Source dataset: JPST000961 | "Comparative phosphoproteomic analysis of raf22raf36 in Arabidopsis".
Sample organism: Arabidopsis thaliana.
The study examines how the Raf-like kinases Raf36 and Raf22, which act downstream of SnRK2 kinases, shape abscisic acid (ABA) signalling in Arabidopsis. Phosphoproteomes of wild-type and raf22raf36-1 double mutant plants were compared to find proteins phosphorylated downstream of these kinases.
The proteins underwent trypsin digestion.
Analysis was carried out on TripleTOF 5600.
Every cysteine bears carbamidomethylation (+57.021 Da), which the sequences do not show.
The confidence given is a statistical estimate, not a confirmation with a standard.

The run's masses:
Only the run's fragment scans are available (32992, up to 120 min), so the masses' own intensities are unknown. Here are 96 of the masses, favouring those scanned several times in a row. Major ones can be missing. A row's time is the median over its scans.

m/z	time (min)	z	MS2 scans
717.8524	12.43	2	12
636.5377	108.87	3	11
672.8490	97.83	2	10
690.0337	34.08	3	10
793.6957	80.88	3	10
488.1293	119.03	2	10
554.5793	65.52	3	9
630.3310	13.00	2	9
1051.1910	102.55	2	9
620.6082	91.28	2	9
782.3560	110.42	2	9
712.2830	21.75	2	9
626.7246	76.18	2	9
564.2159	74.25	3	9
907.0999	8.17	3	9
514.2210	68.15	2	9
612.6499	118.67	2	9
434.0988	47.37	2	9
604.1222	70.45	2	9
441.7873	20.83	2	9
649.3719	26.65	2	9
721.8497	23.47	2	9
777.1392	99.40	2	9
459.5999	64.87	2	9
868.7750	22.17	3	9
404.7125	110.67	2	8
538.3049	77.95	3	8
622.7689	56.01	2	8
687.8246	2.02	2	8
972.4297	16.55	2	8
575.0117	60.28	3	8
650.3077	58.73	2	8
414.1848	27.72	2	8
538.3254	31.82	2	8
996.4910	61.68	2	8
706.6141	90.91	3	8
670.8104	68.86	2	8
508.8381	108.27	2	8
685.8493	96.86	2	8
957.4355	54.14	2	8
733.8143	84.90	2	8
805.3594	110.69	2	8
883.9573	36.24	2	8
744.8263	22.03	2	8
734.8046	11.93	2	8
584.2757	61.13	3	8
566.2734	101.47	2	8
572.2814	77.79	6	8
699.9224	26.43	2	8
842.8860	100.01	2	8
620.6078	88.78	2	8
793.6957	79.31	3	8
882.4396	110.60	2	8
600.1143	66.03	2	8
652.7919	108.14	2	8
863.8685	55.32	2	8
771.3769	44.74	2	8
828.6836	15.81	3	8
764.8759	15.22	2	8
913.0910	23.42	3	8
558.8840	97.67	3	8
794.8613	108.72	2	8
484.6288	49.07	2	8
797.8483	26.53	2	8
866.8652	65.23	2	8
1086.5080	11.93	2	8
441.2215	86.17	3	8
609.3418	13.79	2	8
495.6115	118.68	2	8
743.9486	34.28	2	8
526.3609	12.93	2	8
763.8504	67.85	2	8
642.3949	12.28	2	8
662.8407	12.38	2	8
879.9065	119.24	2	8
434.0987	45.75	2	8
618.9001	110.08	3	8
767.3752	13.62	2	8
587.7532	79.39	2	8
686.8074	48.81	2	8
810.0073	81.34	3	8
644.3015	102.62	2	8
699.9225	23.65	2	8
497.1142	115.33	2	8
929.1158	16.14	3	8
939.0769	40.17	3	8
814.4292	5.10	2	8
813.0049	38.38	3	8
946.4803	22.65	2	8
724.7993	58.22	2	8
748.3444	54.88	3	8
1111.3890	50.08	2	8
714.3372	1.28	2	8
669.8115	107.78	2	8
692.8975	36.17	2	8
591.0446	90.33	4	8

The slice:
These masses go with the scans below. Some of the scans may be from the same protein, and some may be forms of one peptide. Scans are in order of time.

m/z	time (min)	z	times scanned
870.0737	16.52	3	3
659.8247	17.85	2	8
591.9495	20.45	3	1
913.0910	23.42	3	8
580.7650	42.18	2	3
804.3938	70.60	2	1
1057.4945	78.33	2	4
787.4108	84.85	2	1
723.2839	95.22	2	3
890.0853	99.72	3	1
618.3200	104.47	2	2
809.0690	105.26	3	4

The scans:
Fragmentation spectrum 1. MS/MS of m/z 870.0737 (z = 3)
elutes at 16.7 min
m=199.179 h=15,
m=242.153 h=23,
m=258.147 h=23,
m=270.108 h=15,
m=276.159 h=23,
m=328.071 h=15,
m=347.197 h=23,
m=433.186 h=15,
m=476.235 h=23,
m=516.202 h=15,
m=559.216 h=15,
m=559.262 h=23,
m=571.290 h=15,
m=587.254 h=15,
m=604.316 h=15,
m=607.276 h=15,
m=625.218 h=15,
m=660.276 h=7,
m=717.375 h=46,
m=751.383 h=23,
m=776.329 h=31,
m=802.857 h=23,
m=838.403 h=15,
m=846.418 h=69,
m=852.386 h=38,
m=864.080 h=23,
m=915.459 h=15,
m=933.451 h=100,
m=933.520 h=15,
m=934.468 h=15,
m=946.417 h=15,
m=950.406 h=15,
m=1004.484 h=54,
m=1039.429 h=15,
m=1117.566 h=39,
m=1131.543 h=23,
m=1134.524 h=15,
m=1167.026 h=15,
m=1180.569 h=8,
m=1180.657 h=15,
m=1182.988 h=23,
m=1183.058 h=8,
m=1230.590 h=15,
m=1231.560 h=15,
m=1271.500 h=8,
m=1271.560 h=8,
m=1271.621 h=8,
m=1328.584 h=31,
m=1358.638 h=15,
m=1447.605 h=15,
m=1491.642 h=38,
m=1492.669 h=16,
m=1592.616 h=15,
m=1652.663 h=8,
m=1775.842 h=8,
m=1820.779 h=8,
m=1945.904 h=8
Fragment ions: 276.159 -> y2 +EK, 347.197 -> y3 +A, 476.235 -> y4 +E, 717.375 -> y6 +LQ, 846.418 -> y7 +E, 933.451 -> y8 +S, 1004.484 -> y9 +A, 1117.566 -> y10 +L, 1271.560 -> b10, 1328.584 -> b11 +G, 1491.642 -> b12 +Y, 802.857 -> b13++ +L, 946.417 -> b16++ +ASE, 1167.026 -> b20++, 1231.560 -> b21++ +E, 258.147 -> y2-H2O, 915.459 -> y8-H2O, 1182.988 -> y20-NH3++, 1230.590 -> b11-H3PO4, 199.179 -> a2, 864.080 -> precursor-H2O+++
Rank 1: ILQS(ph)ESFKEEGYLASELQEAEK
Reliability: 65%
Other possibilities: ILQSES(ph)FKEEGYLASELQEAEK [35%]
Positional isomers that this scan does not fully resolve.

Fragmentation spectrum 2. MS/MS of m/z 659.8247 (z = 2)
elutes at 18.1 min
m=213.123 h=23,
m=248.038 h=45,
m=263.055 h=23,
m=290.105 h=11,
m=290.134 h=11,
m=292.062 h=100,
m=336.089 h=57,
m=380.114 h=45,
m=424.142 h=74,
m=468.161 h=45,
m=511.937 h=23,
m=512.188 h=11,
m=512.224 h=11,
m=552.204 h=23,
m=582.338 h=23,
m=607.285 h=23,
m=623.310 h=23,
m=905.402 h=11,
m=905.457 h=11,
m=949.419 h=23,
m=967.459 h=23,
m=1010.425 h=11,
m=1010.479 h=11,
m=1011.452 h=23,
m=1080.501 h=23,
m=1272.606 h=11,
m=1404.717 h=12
Fragment ions: no assignments
Rank 1: no reliable match

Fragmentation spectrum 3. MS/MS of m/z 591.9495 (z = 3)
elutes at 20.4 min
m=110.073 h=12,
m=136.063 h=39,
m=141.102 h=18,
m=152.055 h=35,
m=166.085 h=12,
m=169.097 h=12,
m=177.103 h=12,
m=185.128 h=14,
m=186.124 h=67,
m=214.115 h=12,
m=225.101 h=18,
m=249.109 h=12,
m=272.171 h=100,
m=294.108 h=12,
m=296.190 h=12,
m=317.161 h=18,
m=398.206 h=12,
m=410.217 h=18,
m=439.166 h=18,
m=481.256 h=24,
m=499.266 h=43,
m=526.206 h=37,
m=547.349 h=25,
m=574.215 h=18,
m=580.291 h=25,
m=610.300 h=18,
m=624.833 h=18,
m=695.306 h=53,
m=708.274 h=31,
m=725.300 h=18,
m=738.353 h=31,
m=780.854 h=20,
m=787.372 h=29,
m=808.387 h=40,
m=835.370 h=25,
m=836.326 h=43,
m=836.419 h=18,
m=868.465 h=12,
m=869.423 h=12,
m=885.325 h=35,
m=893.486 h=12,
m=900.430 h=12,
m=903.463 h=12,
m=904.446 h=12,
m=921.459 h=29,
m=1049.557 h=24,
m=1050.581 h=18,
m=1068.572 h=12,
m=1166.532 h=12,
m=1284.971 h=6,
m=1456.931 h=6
Fragment ions: 272.171 -> y2 +PR, 439.166 -> y3 +S(ph), 526.206 -> y4 +S, 725.300 -> y6 +QA, 1166.532 -> y10, 780.854 -> y13++ +EQH, 214.115 -> b2 +NV, 695.306 -> b6, 808.387 -> b7 +L, 921.459 -> b8 +L, 1049.557 -> b9 +Q, 499.266 -> y5-H3PO4, 708.274 -> y6-NH3, 836.326 -> y7-NH3, 868.465 -> y8-H3PO4, 1068.572 -> y10-H3PO4, 903.463 -> b8-H2O, 904.446 -> b8-NH3, 580.291 -> b10-H2O++, 186.124 -> a2, 110.073 -> H immonium
Rank 1: NVEQHSLLQQASS(ph)PR
Reliability: 95%
Other possibilities: none

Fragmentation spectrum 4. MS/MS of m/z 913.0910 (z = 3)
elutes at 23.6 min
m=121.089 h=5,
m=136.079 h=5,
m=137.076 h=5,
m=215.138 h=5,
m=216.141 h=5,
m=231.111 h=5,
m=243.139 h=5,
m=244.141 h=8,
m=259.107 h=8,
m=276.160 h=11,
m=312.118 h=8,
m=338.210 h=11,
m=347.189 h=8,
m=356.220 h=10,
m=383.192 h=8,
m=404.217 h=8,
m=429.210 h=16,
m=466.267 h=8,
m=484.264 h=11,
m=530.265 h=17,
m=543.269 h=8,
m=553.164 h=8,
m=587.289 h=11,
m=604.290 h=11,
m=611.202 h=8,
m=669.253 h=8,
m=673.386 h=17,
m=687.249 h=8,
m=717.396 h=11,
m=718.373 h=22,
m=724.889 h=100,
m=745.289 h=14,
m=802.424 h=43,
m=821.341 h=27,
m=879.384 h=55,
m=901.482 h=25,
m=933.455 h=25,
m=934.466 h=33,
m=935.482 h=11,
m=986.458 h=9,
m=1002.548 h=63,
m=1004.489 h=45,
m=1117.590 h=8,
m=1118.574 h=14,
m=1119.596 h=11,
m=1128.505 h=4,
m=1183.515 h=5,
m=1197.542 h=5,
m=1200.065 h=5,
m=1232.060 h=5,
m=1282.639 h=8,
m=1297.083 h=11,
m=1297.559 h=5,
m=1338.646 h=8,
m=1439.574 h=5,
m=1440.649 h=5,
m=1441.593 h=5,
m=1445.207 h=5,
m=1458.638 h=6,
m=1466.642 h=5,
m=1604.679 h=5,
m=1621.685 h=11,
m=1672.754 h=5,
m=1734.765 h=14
Fragment ions: 276.160 -> y2 +EK, 347.189 -> y3 +A, 604.290 -> y5 +QE, 933.455 -> y8 +SEL, 1004.489 -> y9 +A, 1117.590 -> y10 +L, 356.220 -> b3 +EIL, 934.466 -> b8, 338.210 -> b3-H2O, 466.267 -> b4-H2O, 587.289 -> b10-H2O++, 215.138 -> a2
Rank 1: EILQSESFKEEGY(ph)LASELQEAEK
Reliability: 30%
Other possibilities: EILQSES(ph)FKEEGYLASELQEAEK [30%]; EILQS(ph)ESFKEEGYLASELQEAEK [30%]
Positional isomers that this scan does not fully resolve.

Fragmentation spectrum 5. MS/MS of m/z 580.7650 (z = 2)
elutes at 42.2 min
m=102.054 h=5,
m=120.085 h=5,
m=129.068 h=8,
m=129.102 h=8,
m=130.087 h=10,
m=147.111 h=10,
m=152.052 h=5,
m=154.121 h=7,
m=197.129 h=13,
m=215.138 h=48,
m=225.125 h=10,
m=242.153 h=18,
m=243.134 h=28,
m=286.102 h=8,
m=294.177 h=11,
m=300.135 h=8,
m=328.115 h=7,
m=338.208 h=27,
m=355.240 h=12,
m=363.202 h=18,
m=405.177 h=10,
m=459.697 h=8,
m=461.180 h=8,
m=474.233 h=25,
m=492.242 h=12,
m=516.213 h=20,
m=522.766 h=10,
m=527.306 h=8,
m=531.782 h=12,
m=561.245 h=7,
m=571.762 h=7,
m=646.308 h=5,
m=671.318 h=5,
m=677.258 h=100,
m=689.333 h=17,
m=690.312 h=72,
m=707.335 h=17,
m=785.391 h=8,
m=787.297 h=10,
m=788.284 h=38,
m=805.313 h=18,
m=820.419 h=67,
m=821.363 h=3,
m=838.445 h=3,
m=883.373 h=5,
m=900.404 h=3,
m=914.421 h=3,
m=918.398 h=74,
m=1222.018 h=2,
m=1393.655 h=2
Fragment ions: 147.111 -> y1 +K, 294.177 -> y2 +F, 461.180 -> y3 +S(ph), 677.258 -> y5 +SE, 805.313 -> y6 +Q, 918.398 -> y7 +L, 459.697 -> y7++, 243.134 -> b2 +EI, 129.102 -> y1-H2O, 130.087 -> y1-NH3, 363.202 -> y3-H3PO4, 492.242 -> y4-H3PO4, 707.335 -> y6-H3PO4, 787.297 -> y6-H2O, 788.284 -> y6-NH3, 820.419 -> y7-H3PO4, 900.404 -> y7-H2O, 225.125 -> b2-H2O, 338.208 -> b3-H2O, 102.054 -> a1, 215.138 -> a2, 531.782 -> precursor-H3PO4++, 571.762 -> precursor-H2O++
Rank 1: EILQSES(ph)FK
Reliability: 99%
Other possibilities: none

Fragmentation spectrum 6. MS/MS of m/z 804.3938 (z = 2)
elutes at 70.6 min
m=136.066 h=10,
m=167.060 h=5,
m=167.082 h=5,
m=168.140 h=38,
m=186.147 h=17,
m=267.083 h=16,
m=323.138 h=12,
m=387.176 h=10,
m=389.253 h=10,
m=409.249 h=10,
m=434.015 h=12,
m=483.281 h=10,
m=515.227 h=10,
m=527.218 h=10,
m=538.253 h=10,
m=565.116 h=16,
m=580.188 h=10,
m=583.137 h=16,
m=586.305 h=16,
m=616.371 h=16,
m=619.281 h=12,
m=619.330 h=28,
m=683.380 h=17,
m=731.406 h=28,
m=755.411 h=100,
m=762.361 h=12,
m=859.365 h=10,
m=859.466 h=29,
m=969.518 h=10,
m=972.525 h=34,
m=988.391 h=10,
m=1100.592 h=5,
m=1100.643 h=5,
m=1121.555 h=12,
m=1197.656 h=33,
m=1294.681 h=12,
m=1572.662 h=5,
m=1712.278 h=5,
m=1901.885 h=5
Fragment ions: 389.253 -> y3 +TLR, 616.371 -> y5 +VQ, 731.406 -> y6 +D, 859.466 -> y7 +Q, 1100.592 -> y9 +QL, 1197.656 -> y10 +P, 683.380 -> y12-H3PO4++, 538.253 -> b6-H3PO4, 859.365 -> b8-H2O, 1121.555 -> b11-H3PO4, 755.411 -> precursor-H3PO4++
Rank 1: GSVS(ph)PQLQDVQTLR
Reliability: 98%
Other possibilities: none

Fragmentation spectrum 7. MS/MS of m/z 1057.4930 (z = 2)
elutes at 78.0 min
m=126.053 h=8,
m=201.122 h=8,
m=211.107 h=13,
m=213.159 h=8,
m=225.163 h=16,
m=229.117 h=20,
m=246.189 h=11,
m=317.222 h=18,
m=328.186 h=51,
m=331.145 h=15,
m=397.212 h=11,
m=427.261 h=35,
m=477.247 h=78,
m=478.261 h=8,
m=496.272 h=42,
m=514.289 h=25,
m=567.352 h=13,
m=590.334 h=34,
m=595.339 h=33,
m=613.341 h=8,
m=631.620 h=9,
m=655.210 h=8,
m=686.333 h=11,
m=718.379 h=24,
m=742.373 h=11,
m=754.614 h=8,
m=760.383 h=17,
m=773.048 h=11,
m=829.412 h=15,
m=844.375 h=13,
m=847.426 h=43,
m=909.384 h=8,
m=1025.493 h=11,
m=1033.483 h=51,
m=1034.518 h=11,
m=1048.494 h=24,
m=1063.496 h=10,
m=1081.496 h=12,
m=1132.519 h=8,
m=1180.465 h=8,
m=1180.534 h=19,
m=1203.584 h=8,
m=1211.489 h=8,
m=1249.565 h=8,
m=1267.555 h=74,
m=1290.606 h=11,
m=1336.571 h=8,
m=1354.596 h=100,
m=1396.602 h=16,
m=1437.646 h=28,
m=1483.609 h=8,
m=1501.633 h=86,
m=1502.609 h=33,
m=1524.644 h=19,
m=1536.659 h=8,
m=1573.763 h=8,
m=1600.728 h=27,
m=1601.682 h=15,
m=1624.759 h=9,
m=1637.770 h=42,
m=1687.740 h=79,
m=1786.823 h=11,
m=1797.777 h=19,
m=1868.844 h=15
Fragment ions: 317.222 -> y3 +AVK, 477.247 -> y4 +C, 590.334 -> y5 +I, 718.379 -> y6 +Q, 1033.483 -> y9 +GEE, 1180.534 -> y10 +M(ox), 1354.596 -> y12 +SS, 1501.633 -> y13 +M(ox), 1600.728 -> y14 +V, 1687.740 -> y15 +S, 844.375 -> y15++, 1786.823 -> y16 +V, 229.117 -> b2 +DI, 328.186 -> b3 +V, 427.261 -> b4 +V, 514.289 -> b5 +S, 760.383 -> b7 +VM(ox), 847.426 -> b8 +S, 1081.496 -> b10 +SM(ox), 1267.555 -> b12 +GE, 1396.602 -> b13 +E, 1524.644 -> b14 +Q, 1637.770 -> b15 +I, 1797.777 -> b16 +C, 1868.844 -> b17 +A, 1290.606 -> y12-CH4SO, 1336.571 -> y12-H2O, 1437.646 -> y13-CH4SO, 1483.609 -> y13-H2O, 211.107 -> b2-H2O, 496.272 -> b5-H2O, 595.339 -> b6-H2O, 742.373 -> b7-H2O, 829.412 -> b8-H2O, 1063.496 -> b10-H2O, 1249.565 -> b12-H2O, 201.122 -> a2, 1025.493 -> precursor-CH4SO++, 1048.494 -> precursor-H2O++, 213.159 -> internal-IV, 331.145 -> internal-CAV
Rank 1: DIVVSVM(ox)SSM(ox)GEEQICAVK
Reliability: 99%
Other possibilities: none

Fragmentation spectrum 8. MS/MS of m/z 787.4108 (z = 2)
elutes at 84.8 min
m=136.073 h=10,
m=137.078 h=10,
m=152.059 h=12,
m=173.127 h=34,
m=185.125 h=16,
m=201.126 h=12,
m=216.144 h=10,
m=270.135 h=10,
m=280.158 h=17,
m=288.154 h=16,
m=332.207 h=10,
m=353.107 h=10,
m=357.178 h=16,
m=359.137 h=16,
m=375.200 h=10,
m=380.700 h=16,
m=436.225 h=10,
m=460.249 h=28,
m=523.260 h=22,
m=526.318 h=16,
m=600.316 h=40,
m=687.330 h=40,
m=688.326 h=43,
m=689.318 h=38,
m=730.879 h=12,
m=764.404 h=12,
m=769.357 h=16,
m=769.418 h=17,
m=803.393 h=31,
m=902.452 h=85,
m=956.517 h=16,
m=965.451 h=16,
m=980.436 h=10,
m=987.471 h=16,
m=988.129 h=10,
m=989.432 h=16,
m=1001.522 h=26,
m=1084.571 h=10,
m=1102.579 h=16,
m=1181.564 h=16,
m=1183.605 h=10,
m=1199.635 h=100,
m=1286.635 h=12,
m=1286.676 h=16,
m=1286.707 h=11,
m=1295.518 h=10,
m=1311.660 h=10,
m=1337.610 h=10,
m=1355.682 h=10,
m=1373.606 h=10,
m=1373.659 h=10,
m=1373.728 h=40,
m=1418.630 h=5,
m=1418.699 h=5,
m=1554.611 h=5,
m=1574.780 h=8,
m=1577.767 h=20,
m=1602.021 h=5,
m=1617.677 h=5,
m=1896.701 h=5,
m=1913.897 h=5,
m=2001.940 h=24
Fragment ions: 460.249 -> y4, 803.393 -> y7 +EVD, 902.452 -> y8 +V, 1001.522 -> y9 +V, 1102.579 -> y10 +T, 1199.635 -> y11 +P, 600.316 -> y11++, 1286.676 -> y12 +S, 201.126 -> b2 +SI, 288.154 -> b3 +S, 1084.571 -> y10-H2O, 1355.682 -> y13-H2O, 357.178 -> b4-H2O, 173.127 -> a2
Rank 1: SISSPTVVEVDLGDR
Reliability: 98%
Other possibilities: none

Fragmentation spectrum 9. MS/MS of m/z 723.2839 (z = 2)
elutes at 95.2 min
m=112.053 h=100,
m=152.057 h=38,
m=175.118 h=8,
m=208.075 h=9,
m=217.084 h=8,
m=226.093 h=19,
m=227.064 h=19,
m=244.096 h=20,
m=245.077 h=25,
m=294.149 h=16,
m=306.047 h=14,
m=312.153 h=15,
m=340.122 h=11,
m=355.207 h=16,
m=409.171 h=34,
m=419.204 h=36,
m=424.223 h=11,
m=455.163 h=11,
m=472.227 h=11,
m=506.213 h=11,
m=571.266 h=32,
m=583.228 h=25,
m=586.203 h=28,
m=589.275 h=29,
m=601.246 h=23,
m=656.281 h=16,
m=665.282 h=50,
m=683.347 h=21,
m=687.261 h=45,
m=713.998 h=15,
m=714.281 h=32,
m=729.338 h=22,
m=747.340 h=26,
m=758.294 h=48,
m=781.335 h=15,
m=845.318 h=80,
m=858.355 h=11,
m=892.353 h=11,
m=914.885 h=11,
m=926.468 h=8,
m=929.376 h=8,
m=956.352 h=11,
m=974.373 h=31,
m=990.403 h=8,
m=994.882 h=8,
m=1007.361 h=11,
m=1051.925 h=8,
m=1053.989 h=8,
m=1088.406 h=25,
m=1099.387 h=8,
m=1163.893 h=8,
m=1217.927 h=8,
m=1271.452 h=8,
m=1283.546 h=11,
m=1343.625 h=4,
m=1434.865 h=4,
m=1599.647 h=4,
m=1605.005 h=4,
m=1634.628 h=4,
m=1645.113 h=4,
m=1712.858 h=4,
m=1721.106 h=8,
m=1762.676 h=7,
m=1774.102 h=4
Fragment ions: 175.118 -> y1 +R, 419.204 -> y3 +PM(ox), 586.203 -> y4 +S(ph), 687.261 -> y5 +T, 758.294 -> y6 +A, 845.318 -> y7 +S, 974.373 -> y8 +E, 1088.406 -> y9 +N, 245.077 -> b2 +ED, 601.246 -> b5 +LNE, 1271.452 -> b11, 355.207 -> y3-CH4SO, 589.275 -> y5-H3PO4, 747.340 -> y7-H3PO4, 956.352 -> y8-H2O, 227.064 -> b2-H2O, 583.228 -> b5-H2O, 929.376 -> b9-H3PO4, 217.084 -> a2, 714.281 -> precursor-H2O++
Rank 1: EDLNESATS(ph)PM(ox)R
Reliability: 99%
Other possibilities: none

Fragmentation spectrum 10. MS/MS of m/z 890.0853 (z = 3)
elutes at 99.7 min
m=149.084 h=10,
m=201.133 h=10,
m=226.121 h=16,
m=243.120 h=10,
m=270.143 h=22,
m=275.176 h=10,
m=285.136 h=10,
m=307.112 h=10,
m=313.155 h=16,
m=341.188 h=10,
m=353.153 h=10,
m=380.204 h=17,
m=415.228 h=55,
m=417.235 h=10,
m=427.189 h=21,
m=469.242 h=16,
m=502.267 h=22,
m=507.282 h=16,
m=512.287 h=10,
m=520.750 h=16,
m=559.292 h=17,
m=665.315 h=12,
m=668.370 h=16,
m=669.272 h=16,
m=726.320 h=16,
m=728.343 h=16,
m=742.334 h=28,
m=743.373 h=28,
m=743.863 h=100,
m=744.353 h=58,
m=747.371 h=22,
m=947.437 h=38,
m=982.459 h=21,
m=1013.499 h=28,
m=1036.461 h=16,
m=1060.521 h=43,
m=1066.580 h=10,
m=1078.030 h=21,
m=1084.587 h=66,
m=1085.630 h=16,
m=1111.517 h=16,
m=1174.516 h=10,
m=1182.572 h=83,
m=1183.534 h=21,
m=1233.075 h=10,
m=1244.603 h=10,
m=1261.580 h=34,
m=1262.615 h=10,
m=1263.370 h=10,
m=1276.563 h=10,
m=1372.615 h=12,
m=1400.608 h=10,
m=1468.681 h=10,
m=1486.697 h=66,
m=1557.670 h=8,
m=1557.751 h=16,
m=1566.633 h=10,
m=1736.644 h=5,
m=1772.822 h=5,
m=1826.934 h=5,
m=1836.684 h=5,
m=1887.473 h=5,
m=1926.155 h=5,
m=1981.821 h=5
Fragment ions: 502.267 -> y5, 559.292 -> y6 +G, 947.437 -> y9 +SDW, 1060.521 -> y10 +L, 1486.697 -> y14, 743.863 -> y14++, 1557.751 -> y15 +A, 1013.499 -> y20++, 520.750 -> b9++, 1182.572 -> b11 +AA, 1233.075 -> b23++, 728.343 -> y7-NH3, 1372.615 -> y13-NH3, 507.282 -> b10-H3PO4++, 1084.587 -> b11-H3PO4, 226.121 -> internal-PQ, 313.155 -> internal-PQS
Rank 1: S(ph)LSFKPATQAAPQSNLSDWGSPNGK
Reliability: 70%
Other possibilities: SLS(ph)FKPATQAAPQSNLSDWGSPNGK [30%]
Positional isomers that this scan does not fully resolve.

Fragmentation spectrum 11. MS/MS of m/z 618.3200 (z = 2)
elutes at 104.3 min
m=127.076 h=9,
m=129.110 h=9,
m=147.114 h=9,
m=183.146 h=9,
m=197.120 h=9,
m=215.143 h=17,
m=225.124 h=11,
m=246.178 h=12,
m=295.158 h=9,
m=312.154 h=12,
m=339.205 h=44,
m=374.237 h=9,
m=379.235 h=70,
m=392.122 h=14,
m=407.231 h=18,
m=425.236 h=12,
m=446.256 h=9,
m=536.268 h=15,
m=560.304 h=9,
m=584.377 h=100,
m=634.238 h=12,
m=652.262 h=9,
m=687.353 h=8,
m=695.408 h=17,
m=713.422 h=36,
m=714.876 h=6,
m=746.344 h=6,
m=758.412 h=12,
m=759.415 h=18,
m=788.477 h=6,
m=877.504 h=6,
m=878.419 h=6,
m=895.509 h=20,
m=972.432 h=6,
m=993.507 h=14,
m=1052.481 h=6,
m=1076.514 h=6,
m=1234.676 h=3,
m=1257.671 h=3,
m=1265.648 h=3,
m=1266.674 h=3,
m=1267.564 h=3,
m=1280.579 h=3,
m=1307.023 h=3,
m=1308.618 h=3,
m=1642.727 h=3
Fragment ions: 147.114 -> y1 +K, 246.178 -> y2 +V, 374.237 -> y3 +Q, 584.377 -> y5 +PL, 713.422 -> y6 +E, 993.507 -> y8 +S(ph)L, 652.262 -> b5, 695.408 -> y6-H2O, 895.509 -> y8-H3PO4, 225.124 -> b2-H2O, 312.154 -> b3-H3PO4, 392.122 -> b3-H2O, 425.236 -> b4-H3PO4, 634.238 -> b5-H2O, 972.432 -> b8-H2O, 215.143 -> a2, 339.205 -> internal-PLQ
Rank 1: ELS(ph)LEPLQVK
Reliability: 99%
Other possibilities: none

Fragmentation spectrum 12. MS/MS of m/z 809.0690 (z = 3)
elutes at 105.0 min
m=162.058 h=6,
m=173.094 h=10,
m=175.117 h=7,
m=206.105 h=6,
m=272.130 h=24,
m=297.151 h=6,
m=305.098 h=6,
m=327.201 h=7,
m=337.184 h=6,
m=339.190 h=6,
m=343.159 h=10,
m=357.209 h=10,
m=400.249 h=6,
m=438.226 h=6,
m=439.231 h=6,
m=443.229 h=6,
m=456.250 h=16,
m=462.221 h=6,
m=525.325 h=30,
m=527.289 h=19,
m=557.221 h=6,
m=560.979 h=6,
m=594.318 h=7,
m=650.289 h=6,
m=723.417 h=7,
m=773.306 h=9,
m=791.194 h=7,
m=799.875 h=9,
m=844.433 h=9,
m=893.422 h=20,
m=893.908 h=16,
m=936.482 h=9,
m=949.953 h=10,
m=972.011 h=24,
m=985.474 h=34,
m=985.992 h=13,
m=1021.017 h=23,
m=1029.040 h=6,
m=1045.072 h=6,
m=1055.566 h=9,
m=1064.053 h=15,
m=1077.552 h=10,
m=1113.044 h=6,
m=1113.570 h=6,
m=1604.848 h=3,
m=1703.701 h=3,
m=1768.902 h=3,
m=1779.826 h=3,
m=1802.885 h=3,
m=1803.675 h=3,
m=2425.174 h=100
Fragment ions: 175.117 -> y1 +R, 525.325 -> y4 +PPR, 893.422 -> y16++, 949.953 -> y17++ +L, 985.474 -> y18++ +A, 1021.017 -> y19++ +A, 1077.552 -> y20++ +L, 1113.044 -> y21++ +A, 456.250 -> b5, 527.289 -> b6 +A, 844.433 -> y16-H3PO4++, 936.482 -> y18-H3PO4++, 972.011 -> y19-H3PO4++, 1064.053 -> y21-H3PO4++, 723.417 -> b8-H2O, 1802.885 -> b19-H3PO4, 173.094 -> a2, 327.201 -> internal-ALAA
Rank 1: AEALAALTSAFNSSPSSKS(ph)PPRR
Reliability: 45%
Other possibilities: AEALAALTSAFNSS(ph)PSSKSPPRR [15%]; AEALAALTSAFNSSPSS(ph)KSPPRR [10%]; AEALAALTSAFNSSPS(ph)SKSPPRR [5%]
Positional isomers that this scan does not fully resolve.

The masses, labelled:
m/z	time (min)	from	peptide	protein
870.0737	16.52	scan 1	ILQS(ph)ESFKEEGYLASELQEAEK (site uncertain)	PATL2
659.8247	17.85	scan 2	unknown	-
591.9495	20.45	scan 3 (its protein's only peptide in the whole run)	NVEQHSLLQQASS(ph)PR	At5g12850 (rests on one peptide)
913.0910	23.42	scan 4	EILQSESFKEEGY(ph)LASELQEAEK (site uncertain)	PATL2
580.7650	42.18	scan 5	EILQSES(ph)FK	PATL2
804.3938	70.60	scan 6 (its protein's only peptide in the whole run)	GSVS(ph)PQLQDVQTLR	HOS1 (rests on one peptide)
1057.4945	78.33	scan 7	DIVVSVM(ox)SSM(ox)GEEQICAVK	ELF5A-2
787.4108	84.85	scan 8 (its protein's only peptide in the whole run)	SISSPTVVEVDLGDR	DHQS (rests on one peptide)
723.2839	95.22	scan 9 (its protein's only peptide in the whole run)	EDLNESATS(ph)PM(ox)R	At1g01440 (Q6NQ63) (rests on one peptide)
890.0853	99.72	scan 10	S(ph)LSFKPATQAAPQSNLSDWGSPNGK (site uncertain)	At3g55980
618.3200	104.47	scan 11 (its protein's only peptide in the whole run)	ELS(ph)LEPLQVK	ATML1 (rests on one peptide)
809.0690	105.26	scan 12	AEALAALTSAFNSSPSSKS(ph)PPRR (only a guess)	VLN3, if the peptide is right

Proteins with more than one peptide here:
- Scans 1, 4 and 5: 3 peptides of Patellin-2 (PATL2, Q56ZI2). These scans cover residues 73-95 of its 683 residues.